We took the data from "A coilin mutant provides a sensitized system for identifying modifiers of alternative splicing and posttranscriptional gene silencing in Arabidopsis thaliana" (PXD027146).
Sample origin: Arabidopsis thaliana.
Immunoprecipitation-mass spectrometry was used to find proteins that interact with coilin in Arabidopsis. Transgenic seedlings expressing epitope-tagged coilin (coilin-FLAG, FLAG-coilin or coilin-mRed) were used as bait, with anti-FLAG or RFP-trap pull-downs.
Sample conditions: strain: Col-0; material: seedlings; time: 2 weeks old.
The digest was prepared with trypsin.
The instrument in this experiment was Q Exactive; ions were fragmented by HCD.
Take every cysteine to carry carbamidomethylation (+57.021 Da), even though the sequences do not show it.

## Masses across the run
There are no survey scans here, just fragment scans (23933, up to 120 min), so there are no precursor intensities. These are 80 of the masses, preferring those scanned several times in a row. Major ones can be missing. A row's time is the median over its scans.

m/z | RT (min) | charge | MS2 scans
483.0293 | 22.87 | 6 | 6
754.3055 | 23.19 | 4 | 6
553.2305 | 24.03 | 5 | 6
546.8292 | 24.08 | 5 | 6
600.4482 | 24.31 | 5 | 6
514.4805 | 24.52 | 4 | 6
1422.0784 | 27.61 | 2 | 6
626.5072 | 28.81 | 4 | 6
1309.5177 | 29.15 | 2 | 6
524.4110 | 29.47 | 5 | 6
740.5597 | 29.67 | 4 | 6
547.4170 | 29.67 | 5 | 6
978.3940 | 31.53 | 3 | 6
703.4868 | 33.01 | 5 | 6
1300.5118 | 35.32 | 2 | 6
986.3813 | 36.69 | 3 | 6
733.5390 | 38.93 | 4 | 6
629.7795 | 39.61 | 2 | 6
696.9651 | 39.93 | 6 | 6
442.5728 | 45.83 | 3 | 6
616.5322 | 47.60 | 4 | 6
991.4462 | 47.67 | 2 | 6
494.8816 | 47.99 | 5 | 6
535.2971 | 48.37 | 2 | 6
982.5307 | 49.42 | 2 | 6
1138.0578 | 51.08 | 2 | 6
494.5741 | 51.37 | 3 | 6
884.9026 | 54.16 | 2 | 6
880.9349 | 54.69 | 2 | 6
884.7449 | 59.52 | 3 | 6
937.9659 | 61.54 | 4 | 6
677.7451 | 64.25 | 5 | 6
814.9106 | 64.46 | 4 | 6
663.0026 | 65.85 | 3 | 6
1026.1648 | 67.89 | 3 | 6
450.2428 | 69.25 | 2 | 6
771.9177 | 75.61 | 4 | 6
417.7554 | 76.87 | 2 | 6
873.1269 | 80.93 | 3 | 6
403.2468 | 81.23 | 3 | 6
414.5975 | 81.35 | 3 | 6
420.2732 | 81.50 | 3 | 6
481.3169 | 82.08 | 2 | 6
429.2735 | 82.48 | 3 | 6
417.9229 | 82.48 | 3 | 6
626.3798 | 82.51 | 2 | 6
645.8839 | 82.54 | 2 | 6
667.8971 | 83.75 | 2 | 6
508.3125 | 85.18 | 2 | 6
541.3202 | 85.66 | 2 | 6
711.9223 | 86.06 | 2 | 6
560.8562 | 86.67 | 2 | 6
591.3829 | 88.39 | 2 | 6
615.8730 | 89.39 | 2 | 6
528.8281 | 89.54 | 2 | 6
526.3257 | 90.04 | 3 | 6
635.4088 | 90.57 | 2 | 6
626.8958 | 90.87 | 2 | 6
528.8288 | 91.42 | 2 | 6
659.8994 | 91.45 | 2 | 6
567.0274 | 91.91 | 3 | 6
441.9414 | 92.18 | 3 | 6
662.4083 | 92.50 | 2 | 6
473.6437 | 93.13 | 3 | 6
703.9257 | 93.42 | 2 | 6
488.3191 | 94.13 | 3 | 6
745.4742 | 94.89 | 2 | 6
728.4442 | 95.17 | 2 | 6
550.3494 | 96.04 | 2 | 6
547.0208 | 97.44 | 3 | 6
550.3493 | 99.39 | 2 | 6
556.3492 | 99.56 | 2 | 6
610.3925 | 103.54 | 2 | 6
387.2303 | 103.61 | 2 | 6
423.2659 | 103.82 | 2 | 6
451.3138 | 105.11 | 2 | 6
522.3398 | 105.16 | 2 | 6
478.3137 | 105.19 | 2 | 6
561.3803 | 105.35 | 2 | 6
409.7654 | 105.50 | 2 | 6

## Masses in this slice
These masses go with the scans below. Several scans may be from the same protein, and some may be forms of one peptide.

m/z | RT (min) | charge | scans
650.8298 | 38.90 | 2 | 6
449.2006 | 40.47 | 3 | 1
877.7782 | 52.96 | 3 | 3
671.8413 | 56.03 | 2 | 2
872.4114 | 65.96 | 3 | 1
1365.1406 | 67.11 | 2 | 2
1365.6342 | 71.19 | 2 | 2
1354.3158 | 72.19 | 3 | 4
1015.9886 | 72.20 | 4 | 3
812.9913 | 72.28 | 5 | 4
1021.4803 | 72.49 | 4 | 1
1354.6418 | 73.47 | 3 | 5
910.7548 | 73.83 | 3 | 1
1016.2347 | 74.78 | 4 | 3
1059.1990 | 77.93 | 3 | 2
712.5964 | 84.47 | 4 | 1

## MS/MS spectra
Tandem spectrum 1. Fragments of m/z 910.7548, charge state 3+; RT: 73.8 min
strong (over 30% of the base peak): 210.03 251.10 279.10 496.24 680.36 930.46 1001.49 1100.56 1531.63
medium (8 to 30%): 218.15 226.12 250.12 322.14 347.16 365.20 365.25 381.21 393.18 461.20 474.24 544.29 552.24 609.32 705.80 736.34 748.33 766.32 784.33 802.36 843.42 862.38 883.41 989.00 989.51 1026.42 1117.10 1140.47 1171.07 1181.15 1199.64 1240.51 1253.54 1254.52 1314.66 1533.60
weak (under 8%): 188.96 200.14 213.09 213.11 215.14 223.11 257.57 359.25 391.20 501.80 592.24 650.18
Annotation: y9 = 1001.49, a2 = 251.10, y8 = 930.46, b2 = 279.10, y10 = 1100.56, y4 = 496.24, y6 = 680.36, b13 = 1531.63, y7 = 843.42, y3 = 381.21, b11 = 1253.54, y5 = 609.32, b13 2+ = 766.32, y2 = 218.15, y12 = 1314.66, int ASYA = 393.18, y11 = 1199.64, int ASY = 322.14, b7 = 748.33, y2-H2O = 200.14
Rank 1: N(+0.98)YINGGQFDKDYDVVASYAIDYAK, fairly high / NYIN(+0.98)GGQFDKDYDVVASYAIDYAK, very low
The doubt is over which residue is modified.

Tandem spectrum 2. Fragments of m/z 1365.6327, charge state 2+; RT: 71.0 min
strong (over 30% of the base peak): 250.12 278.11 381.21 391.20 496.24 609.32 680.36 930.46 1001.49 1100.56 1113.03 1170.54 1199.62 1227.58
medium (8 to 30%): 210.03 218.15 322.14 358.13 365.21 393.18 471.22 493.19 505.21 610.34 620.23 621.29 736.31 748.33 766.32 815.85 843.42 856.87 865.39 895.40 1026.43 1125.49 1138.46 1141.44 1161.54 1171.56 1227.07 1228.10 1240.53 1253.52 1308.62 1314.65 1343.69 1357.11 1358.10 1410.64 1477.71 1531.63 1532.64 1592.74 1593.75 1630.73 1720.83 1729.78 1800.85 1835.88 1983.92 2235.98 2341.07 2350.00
Same neutral mass as scan 1, at another charge, but 3 min earlier. A modification may sit on another residue here, which would move the fragments between the two sites. The peaks in common include scan 1's y5, y6, y7, y8, y9, y10, y11 and y12.
Annotation: y4 = 496.24, y9 = 1001.49, y20 2+ = 1113.03, y3 = 381.21, a2 = 250.12, y21 2+ = 1170.54, y8 = 930.46, y6 = 680.36, b2 = 278.11, y11 = 1199.62, y22 2+ isotope = 1227.58, b3 = 391.20, y5 = 609.32, y10 = 1100.56, y7 = 843.42, b7 = 748.33, y14 isotope = 1593.75, y15 = 1720.83, b13 2+ = 766.32, b14 = 1630.73, y13 = 1477.71, precursor-NH3 2+ = 1357.11, y12 = 1314.65, y2 = 218.15, b13 isotope = 1532.64, b15 = 1729.78, b13 = 1531.63, y14 = 1592.74, int ASY = 322.14, y22 2+ = 1227.07, b8 = 895.40, y16 = 1835.88, b14 2+ = 815.85, b11 = 1253.52, y23 2+ = 1308.62, y21-H2O 2+ = 1161.54, int N(+0.98)GGQ = 358.13, b15 2+ = 865.39, int ASYA = 393.18, b15-NH3 2+ = 856.87, int DYDV = 493.19
Rank 1: NYIN(+0.98)GGQFDKDYDVVASYAIDYAK, fairly high

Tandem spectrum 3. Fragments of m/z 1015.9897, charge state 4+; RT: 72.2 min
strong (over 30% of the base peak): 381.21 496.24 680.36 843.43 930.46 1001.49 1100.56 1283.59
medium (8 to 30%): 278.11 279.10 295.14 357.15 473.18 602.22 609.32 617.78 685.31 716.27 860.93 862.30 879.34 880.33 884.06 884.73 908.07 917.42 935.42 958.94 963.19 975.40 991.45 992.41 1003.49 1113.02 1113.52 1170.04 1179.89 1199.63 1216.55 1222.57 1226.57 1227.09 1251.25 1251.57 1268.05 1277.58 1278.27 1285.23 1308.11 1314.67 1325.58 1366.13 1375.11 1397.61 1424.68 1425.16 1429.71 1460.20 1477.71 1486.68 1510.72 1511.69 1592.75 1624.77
Against scan 2, the neutral mass is about 1330.68 Da heavier. Recurring here: scan 2's y8, y9, y10, y11, y12, y13, y14 and y20 2+.
Annotation: y9 = 1001.49, y33 3+ = 1283.59, y8 = 930.46, y10 = 1100.56, y4 = 496.24, y6 = 680.36, y7 = 843.43, y3 = 381.21, y21 2+ = 1170.04, y14 = 1592.75, y5 = 609.32, y11 = 1199.63, y12 = 1314.67, int PSQCEN = 716.27, int PSQCE = 602.22, y20 2+ isotope = 1113.52, int PSQC = 473.18, y13 = 1477.71, y15 2+ = 860.93, y22 2+ = 1226.57, y32 3+ = 1251.25, y20 2+ = 1113.02, y23 2+ = 1308.11, int NY = 278.11, int NGGQ = 357.15, int DY = 279.10
Rank 1: VIPSQCENYIKNYINGGQFDKDYDVVASYAIDYAK, high

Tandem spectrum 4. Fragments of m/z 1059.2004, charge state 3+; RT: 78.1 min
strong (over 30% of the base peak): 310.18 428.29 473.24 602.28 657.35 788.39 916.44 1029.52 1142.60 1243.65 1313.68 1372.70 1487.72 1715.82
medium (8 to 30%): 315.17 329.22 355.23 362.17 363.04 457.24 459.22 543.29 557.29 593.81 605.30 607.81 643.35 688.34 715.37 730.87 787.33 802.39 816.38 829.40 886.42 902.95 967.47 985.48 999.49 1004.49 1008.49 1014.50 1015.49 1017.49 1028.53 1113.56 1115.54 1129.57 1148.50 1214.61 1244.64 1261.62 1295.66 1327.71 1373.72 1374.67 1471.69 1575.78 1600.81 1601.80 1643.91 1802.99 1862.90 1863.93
Annotation: y7 = 916.44, y8 = 1029.52, y12 = 1487.72, y10 = 1243.65, b4 = 428.29, y9 = 1142.60, y4 = 602.28, y3 = 473.24, b15 2+ = 788.39, b7 = 657.35, y14 = 1715.82, y2 = 310.18, y11 = 1372.70, b13 = 1313.68, y15 = 1862.90, y6 = 829.40, b12 = 1214.61, b11 = 1028.53, y13 = 1600.81, b12 2+ = 607.81, y5 = 715.37, b15 = 1575.78, int KDA = 315.17, b19 2+ = 1017.49, b19-H2O 2+ = 1008.49, b3 = 329.22, b13-H2O = 1295.66, b14 2+ = 730.87, y24 2+ = 1374.67, int VFD = 362.17
Rank 1: TVKVGGDGKDAWVFDIDETLLSNIEYYK, high

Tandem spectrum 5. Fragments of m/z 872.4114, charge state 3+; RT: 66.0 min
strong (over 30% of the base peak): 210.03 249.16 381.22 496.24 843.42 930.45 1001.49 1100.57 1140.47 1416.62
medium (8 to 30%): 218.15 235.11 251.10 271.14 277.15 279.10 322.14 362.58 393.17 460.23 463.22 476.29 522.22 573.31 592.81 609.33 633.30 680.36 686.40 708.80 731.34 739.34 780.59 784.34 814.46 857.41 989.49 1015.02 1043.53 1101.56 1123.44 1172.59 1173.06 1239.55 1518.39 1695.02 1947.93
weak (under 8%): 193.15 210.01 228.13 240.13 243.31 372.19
Against scan 3, the neutral mass is about 1445.72 Da lighter. The peaks in common include scan 3's y3, y4, y5, y6, y7, y8, y9 and y10.
Annotation: y9 = 1001.49, a2 = 249.16, y8 = 930.45, y4 = 496.24, y10 = 1100.57, y3 = 381.22, b12 = 1416.62, y7 = 843.42, y6 = 680.36, b12 2+ = 708.80, y5 = 609.33, int ASYA = 393.17, b2 = 277.15, y2 = 218.15, int ASY = 322.14, int SY = 251.10, int YA = 235.11, int YAID = 463.22, int DY = 279.10, b6 = 633.30, int IN = 228.13
Rank 1: YINGGQFDKDYDVVASYAIDYAK, high

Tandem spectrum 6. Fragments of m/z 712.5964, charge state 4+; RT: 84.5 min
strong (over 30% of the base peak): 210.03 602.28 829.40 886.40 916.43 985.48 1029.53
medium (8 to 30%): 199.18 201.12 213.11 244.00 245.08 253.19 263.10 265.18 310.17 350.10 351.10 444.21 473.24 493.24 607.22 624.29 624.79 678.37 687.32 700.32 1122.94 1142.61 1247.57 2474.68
Against scan 4, this peptide measures about 328.22 Da lighter. Recurring here: that scan's y2, y3, y4, y6, y7, y8 and y9. Moved by the same mass, divided by the ion's charge: that scan's b11 to 700.32 (b8 here), b12 to 886.40 (b9 here), b15 to 1247.57 (b12 here), b15 2+ to 624.29 (b12 2+ here).
Annotation: y7 = 916.43, y8 = 1029.53, b9 = 886.40, b10 = 985.48, y6 = 829.40, y4 = 602.28, y3 = 473.24, b12 2+ isotope = 624.79, b12 = 1247.57, b12 2+ = 624.29, b8 = 700.32, y9 = 1142.61, int FD = 263.10, y2 = 310.17, b10 2+ = 493.24, int DE = 245.08, int LS = 201.12
Rank 1: VGGDGKDAWVFDIDETLLSNIEYYK, fairly high

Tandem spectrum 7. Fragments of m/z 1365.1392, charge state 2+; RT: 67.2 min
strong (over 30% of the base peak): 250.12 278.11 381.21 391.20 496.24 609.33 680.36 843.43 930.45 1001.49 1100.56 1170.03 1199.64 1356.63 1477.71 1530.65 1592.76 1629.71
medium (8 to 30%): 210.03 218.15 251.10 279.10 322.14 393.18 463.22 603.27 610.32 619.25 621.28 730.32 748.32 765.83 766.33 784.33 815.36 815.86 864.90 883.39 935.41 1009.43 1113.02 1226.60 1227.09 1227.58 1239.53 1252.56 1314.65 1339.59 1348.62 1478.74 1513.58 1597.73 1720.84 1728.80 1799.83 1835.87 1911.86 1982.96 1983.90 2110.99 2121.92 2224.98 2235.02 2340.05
Against scan 1, the neutral mass is about 0.98 Da lighter. Recurring here: that scan's y5, y6, y7, y8, y9, y10, y11 and y12. Shifted by that mass, divided by the ion's charge: scan 1's b2 to 278.11, b11 to 1252.56, b13 to 1530.65, b13 2+ to 765.83.
Annotation: y3 = 381.21, y4 = 496.24, y9 = 1001.49, a2 = 250.12, y8 = 930.45, y6 = 680.36, b2 = 278.11, y7 = 843.43, b3 = 391.20, y5 = 609.33, precursor-NH3 2+ = 1356.63, b13 = 1530.65, y10 = 1100.56, y11 = 1199.64, y13 = 1477.71, y14 = 1592.76, b14 = 1629.71, y21 2+ = 1170.03, y12 = 1314.65, b15 = 1728.80, y15 = 1720.84, b16 = 1799.83, y2 = 218.15, y22 2+ isotope = 1227.09, y17 = 1982.96, b13 2+ isotope = 766.33, b11 = 1252.56, y20 2+ = 1113.02, b13 2+ = 765.83, y16 = 1835.87, int ASY = 322.14, int ASYA = 393.18, int SY = 251.10, int YAID = 463.22, b9 = 1009.43, int DY = 279.10, b14 2+ = 815.36, y18 = 2110.99, b17-NH3 2+ = 935.41, b7-NH3 = 730.32, y22 2+ = 1226.60, b15 2+ = 864.90
Rank 1: NYINGGQFDKDYDVVASYAIDYAK, high

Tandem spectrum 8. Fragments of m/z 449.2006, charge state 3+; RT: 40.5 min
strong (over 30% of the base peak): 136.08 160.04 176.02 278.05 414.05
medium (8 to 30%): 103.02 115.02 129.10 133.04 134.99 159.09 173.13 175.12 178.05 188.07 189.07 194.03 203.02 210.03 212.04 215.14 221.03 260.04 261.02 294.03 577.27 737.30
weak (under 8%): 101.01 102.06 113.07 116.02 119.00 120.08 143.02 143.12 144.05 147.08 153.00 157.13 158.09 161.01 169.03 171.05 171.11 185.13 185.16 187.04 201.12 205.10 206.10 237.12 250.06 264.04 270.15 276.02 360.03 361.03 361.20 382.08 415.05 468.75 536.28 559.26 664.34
Annotation: immonium Y = 136.08, y4 = 577.27, y1 = 175.12, immonium C(cam) = 133.04, immonium W = 159.09, y5 = 737.30, immonium E = 102.06, y4-H2O = 559.26, y2 = 361.20, b3-H2O = 270.15, a2 = 147.08, y1-NH3 = 158.09
Rank 1: SSIASYCESWR, fairly high

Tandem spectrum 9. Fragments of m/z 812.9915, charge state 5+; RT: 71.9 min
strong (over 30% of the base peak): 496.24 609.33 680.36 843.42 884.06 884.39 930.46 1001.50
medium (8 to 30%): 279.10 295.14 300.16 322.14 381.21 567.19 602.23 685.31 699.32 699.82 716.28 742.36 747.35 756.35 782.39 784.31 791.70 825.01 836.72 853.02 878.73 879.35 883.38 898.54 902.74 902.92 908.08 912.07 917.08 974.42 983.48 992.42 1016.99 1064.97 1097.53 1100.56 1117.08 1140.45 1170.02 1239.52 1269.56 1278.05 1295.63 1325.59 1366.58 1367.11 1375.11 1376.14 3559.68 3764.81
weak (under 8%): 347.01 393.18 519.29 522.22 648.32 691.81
The same neutral mass as scan 3, in a different charge state and at about the same time. Shared peaks include that scan's y3, y4, y5, y6, y7, y8, y9 and y10.
Annotation: y6 = 680.36, y8 = 930.46, y9 = 1001.50, y7 = 843.42, y5 = 609.33, y4 = 496.24, y3 = 381.21, y10 = 1100.56, int AID = 300.16, y9-H2O = 983.48, int ASY = 322.14, int PSQCE = 602.23, y20 3+ = 742.36, int CENY = 567.19, int DKDY = 522.22, int NYIK = 519.29, int ASYA = 393.18
Rank 1: VIPSQCENYIKNYINGGQFDKDYDVVASYAIDYAK, fairly high

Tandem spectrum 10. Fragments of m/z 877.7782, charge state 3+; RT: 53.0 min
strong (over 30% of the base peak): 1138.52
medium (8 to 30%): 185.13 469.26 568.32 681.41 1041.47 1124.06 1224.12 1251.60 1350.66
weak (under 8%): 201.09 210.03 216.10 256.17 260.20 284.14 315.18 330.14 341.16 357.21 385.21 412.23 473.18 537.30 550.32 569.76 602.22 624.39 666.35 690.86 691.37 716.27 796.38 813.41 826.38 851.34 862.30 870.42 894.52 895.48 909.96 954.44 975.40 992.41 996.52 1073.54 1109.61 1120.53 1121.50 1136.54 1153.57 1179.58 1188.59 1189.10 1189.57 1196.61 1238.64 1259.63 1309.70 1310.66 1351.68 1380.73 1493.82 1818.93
Annotation: y9 = 1138.52, b2 = 185.13, y10 = 1251.60, int GPWK = 469.26, y11 = 1350.66, y21 2+ = 1224.12, y8 = 1041.47, y19 2+ = 1124.06, int PWK = 412.23, y20 2+ isotope = 1189.10, b13 = 1380.73, y4 = 537.30, y9 2+ = 569.76, b3 = 256.17, y15 2+ = 909.96, y6 = 826.38, int PSQCEN = 716.27, y9-NH3 = 1121.50, int GPW = 341.16, y22 2+ = 1259.63, y7 = 954.44, b8 = 813.41, b11 = 1153.57, int AE = 201.09, y18 2+ = 1073.54, y20 2+ = 1188.59, int PW = 284.14, int WK = 315.18, b8-NH3 = 796.38, b11-NH3 = 1136.54, int PSQCE = 602.22, b4 = 385.21, y9-H2O = 1120.53, int TNN = 330.14, int PSQC = 473.18, y2 = 260.20, b14 = 1493.82, y20-H2O 2+ = 1179.58, a4 = 357.21, b13 2+ isotope = 691.37, y5 = 666.35, b9 = 870.42, b13 2+ = 690.86, int TN = 216.10, int PWKVI = 624.39, y15 = 1818.93
Rank 1: LAAETNNVGPWKVIPSQCENYIK, high

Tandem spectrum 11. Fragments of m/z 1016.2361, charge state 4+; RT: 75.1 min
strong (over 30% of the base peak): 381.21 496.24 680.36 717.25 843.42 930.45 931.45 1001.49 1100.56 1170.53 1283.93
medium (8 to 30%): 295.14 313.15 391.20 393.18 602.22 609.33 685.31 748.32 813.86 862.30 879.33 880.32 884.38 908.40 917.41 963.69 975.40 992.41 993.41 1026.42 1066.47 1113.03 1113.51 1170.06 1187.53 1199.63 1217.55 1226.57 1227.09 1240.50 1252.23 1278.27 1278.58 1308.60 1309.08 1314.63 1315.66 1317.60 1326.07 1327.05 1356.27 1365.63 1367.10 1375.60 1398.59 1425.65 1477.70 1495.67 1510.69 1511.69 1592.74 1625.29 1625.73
Compared with scan 3, this peptide measures about 0.99 Da heavier. Recurring here: scan 3's y7, y8, y9, y10, y11, y13, y14 and y20 2+. Moved by the same mass, divided by the ion's charge: that scan's y21 2+ to 1170.53, y22 2+ to 1227.09, y23 2+ to 1308.60, y33 3+ to 1283.93.
Annotation: y9 = 1001.49, y8 = 930.45, y10 = 1100.56, y6 = 680.36, y3 = 381.21, y7 = 843.42, y21 2+ = 1170.53, y33 3+ = 1283.93, y4 = 496.24, y11 = 1199.63, y5 = 609.33, y20 2+ = 1113.03, y22 2+ = 1227.09, int PSQCE = 602.22, y14 = 1592.74, y13 = 1477.70, b10-NH3 = 1187.53, y24 2+ = 1365.63, int PSQ = 313.15, int PSQ-H2O = 295.14, y23 2+ = 1308.60, b21-H2O 2+ = 1226.57, int ASYA = 393.18, int NYI = 391.20
Rank 1: VIPSQCENYIKNYIN(+0.98)GGQFDKDYDVVASYAIDYAK, fairly high / VIPSQCENYIKNYINGGQ(+0.98)FDKDYDVVASYAIDYAK, very low
The doubt is over which residue is modified.

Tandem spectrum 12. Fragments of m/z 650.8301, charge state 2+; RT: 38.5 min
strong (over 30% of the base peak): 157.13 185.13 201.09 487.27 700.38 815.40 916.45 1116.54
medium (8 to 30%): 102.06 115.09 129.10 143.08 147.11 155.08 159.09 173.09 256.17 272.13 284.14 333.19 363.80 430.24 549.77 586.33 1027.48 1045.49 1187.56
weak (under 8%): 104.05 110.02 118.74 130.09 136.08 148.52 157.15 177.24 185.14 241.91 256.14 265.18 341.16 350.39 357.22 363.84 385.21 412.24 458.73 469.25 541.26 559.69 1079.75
Compared with scan 10, the neutral mass is about 1330.67 Da lighter. The peaks in common include that scan's b2, b3 and b4. Moved by the same mass, divided by the ion's charge: scan 10's y19 2+ to 458.73 (y8 2+ here).
Annotation: b2 = 185.13, a2 = 157.13, y4 = 487.27, y8 = 916.45, y10 = 1116.54, y7 = 815.40, y6 = 700.38, int AE = 201.09, b3 = 256.17, y3 = 430.24, y9 = 1045.49, y5 = 586.33, y11 = 1187.56, int AE-CO = 173.09, y1-H2O = 129.10, int AA = 143.08, y1 = 147.11, int GP = 155.08, int PW = 284.14, y9-H2O = 1027.48, int AA-CO = 115.09, immonium E = 102.06, y10-H2O 2+ = 549.77, y2 = 333.19, immonium W = 159.09, int AAE = 272.13, y3-H2O = 412.24, int GPW = 341.16, b4 = 385.21, y1-NH3 = 130.09, y8 2+ = 458.73, int PW-CO = 256.14, y4-H2O = 469.25
Rank 1: LAAETN(+0.98)NVGPWK, fairly high

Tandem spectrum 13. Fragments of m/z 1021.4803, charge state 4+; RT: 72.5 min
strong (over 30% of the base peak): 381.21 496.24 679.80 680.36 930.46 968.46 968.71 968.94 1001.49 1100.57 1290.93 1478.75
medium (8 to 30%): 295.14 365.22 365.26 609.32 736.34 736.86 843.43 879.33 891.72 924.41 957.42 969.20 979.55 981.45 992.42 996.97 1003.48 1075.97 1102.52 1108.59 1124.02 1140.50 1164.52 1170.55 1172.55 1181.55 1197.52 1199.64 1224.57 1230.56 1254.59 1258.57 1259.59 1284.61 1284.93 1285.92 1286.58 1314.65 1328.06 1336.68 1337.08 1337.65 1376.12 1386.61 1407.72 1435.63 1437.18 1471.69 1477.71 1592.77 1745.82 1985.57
Annotation: y33 3+ = 1290.93, y9 = 1001.49, y8 = 930.46, y10 = 1100.57, y4 = 496.24, y3 = 381.21, y6 = 680.36, y7 = 843.43, y11 = 1199.64, y13 = 1477.71, y32 3+ = 1258.57, y12 = 1314.65, y5 = 609.32, y24 2+ = 1376.12, y14 = 1592.77, y20 2+ = 1124.02
Rank 1: VIPSQCENYIKNYINGGQFDKDYDVVASYAIDYAK, carrying a sodium ion in place of a proton (+21.982 Da) at an undetermined site, low

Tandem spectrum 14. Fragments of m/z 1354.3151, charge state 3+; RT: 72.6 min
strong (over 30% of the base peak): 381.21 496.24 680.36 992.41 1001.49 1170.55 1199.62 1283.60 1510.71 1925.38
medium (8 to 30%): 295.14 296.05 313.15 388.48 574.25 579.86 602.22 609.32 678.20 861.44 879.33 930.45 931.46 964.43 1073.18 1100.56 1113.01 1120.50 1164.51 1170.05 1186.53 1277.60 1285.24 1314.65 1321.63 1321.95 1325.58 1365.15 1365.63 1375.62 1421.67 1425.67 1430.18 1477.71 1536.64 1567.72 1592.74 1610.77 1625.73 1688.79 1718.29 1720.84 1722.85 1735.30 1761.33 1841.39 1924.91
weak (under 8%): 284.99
Same neutral mass as scan 9, in a different charge state. The peaks in common include scan 9's y3, y4, y5, y6, y8, y9 and y10.
Annotation: b22-H2O 2+ = 1283.60, y9 = 1001.49, y3 = 381.21, y4 = 496.24, y11 = 1199.62, y6 = 680.36, y8 = 930.45, y10 = 1100.56, y14 = 1592.74, y13 = 1477.71, y20 2+ = 1113.01, int PSQCE = 602.22, y15 = 1720.84, y12 = 1314.65, y5 = 609.32, y24 2+ = 1365.15, int PSQ-H2O = 295.14, y33 2+ = 1924.91, b14 = 1722.85, b23-NH3 2+ = 1365.63, y29 2+ = 1688.79, b30-NH3 2+ = 1718.29, int PSQ = 313.15, y21 2+ = 1170.05
Rank 1: VIPSQCENYIKNYINGGQFDKDYDVVASYAIDYAK, high

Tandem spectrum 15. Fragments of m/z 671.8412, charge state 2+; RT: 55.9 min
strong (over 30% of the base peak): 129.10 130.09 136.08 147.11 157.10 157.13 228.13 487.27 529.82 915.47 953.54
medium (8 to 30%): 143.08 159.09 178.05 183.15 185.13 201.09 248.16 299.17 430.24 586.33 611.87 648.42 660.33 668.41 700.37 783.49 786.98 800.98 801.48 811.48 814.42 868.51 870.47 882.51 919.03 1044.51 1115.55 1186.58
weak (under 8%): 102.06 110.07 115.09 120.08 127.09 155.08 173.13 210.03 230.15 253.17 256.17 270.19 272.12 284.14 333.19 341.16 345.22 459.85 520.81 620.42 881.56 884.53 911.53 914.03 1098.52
Against scan 12, this peptide measures about 42.02 Da heavier. The peaks in common include that scan's y1, y2, y3, y4, y5 and y6.
Annotation: a1 = 129.10, b2 = 228.13, b1 = 157.10, y4 = 487.27, y8 = 915.47, y1 = 147.11, y1-NH3 = 130.09, y3 = 430.24, y9 = 1044.51, y10 = 1115.55, b3 = 299.17, y7 = 814.42, y5 = 586.33, int AE = 201.09, immonium W = 159.09, y6 = 700.37, y11 = 1186.58, int AA = 143.08, y2 = 333.19, int AA-CO = 115.09, int AAE = 272.12, int GPW = 341.16, y10-NH3 = 1098.52, int GP-CO = 127.09, int GP = 155.08, immonium E = 102.06, int PW = 284.14
Rank 1: (+43.01)-LAAETNNVGPWK, fairly high

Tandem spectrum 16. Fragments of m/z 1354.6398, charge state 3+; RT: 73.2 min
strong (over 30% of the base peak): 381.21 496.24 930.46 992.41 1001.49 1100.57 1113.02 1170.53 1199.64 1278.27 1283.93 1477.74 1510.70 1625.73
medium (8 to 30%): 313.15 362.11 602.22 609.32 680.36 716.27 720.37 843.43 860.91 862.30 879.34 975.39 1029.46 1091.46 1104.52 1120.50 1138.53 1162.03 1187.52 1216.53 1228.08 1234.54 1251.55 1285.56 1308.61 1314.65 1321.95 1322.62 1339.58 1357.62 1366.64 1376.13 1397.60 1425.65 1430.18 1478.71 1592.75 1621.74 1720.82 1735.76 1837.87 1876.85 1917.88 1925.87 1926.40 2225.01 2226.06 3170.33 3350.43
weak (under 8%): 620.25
The same neutral mass as scan 11, at another charge, but 2 min earlier. Recurring here: scan 11's y9, y10, y11, y14, y20 2+, y21 2+, y23 2+ and y33 3+.
Annotation: y33 3+ = 1283.93, y20 2+ = 1113.02, y10 = 1100.57, y9 = 1001.49, y4 = 496.24, y3 = 381.21, y21 2+ = 1170.53, y13 = 1477.74, y11 = 1199.64, y8 = 930.46, y14 = 1592.75, y6 = 680.36, y15 = 1720.82, int PSQCE = 602.22, y5 = 609.32, y12 = 1314.65, y7 = 843.43, y20 = 2225.01, b10-NH3 = 1187.52, b15 = 1837.87, int PSQ = 313.15, y20-NH3 2+ = 1104.52, y32 2+ = 1876.85, y15 2+ = 860.91, y23 2+ = 1308.61, y21-NH3 2+ = 1162.03
Rank 1: VIPSQCENYIKNYIN(+0.98)GGQFDKDYDVVASYAIDYAK, high

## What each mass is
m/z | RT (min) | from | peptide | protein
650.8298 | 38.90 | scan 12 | LAAETN(+0.98)NVGPWK | hypothetical protein (A0A7G2F1H0)
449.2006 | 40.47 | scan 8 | SSIASYCESWR | hypothetical protein (A0A7G2F1H0)
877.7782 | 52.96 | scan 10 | LAAETNNVGPWKVIPSQCENYIK | hypothetical protein (A0A7G2F1H0)
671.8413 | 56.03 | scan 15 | (+43.01)-LAAETNNVGPWK | hypothetical protein (A0A7G2F1H0)
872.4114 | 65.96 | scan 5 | YINGGQFDKDYDVVASYAIDYAK | hypothetical protein (A0A7G2F1H0)
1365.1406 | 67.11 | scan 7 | NYINGGQFDKDYDVVASYAIDYAK | hypothetical protein (A0A7G2F1H0)
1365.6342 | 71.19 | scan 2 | NYIN(+0.98)GGQFDKDYDVVASYAIDYAK | hypothetical protein (A0A7G2F1H0)
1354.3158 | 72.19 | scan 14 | VIPSQCENYIKNYINGGQFDKDYDVVASYAIDYAK | hypothetical protein (A0A7G2F1H0)
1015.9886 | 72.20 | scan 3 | VIPSQCENYIKNYINGGQFDKDYDVVASYAIDYAK | hypothetical protein (A0A7G2F1H0)
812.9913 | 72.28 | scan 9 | VIPSQCENYIKNYINGGQFDKDYDVVASYAIDYAK | hypothetical protein (A0A7G2F1H0)
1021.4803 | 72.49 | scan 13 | VIPSQCENYIKNYINGGQFDKDYDVVASYAIDYAK plus a sodium ion in place of a proton (+21.982 Da), site not determined (only a guess) | hypothetical protein (A0A7G2F1H0), if the peptide is right
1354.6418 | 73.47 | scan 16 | VIPSQCENYIKNYIN(+0.98)GGQFDKDYDVVASYAIDYAK | hypothetical protein (A0A7G2F1H0)
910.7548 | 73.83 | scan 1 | N(+0.98)YINGGQFDKDYDVVASYAIDYAK (site uncertain) | hypothetical protein (A0A7G2F1H0)
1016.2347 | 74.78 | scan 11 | VIPSQCENYIKNYIN(+0.98)GGQFDKDYDVVASYAIDYAK (site uncertain) | hypothetical protein (A0A7G2F1H0)
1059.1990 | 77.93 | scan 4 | TVKVGGDGKDAWVFDIDETLLSNIEYYK | hypothetical protein (A0A7G2F1H0)
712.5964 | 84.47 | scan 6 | VGGDGKDAWVFDIDETLLSNIEYYK | hypothetical protein (A0A7G2F1H0)

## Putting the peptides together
- Scans 1, 2, 3, 4, 5, 6, 7, 8, 9, 10, 11, 12, 14, 15 and 16: 8 peptides of hypothetical protein (AT9943_LOCUS17021, A0A7G2F1H0). These scans cover residues 38-123 of its 501 residues. Scan 13 may belong here too.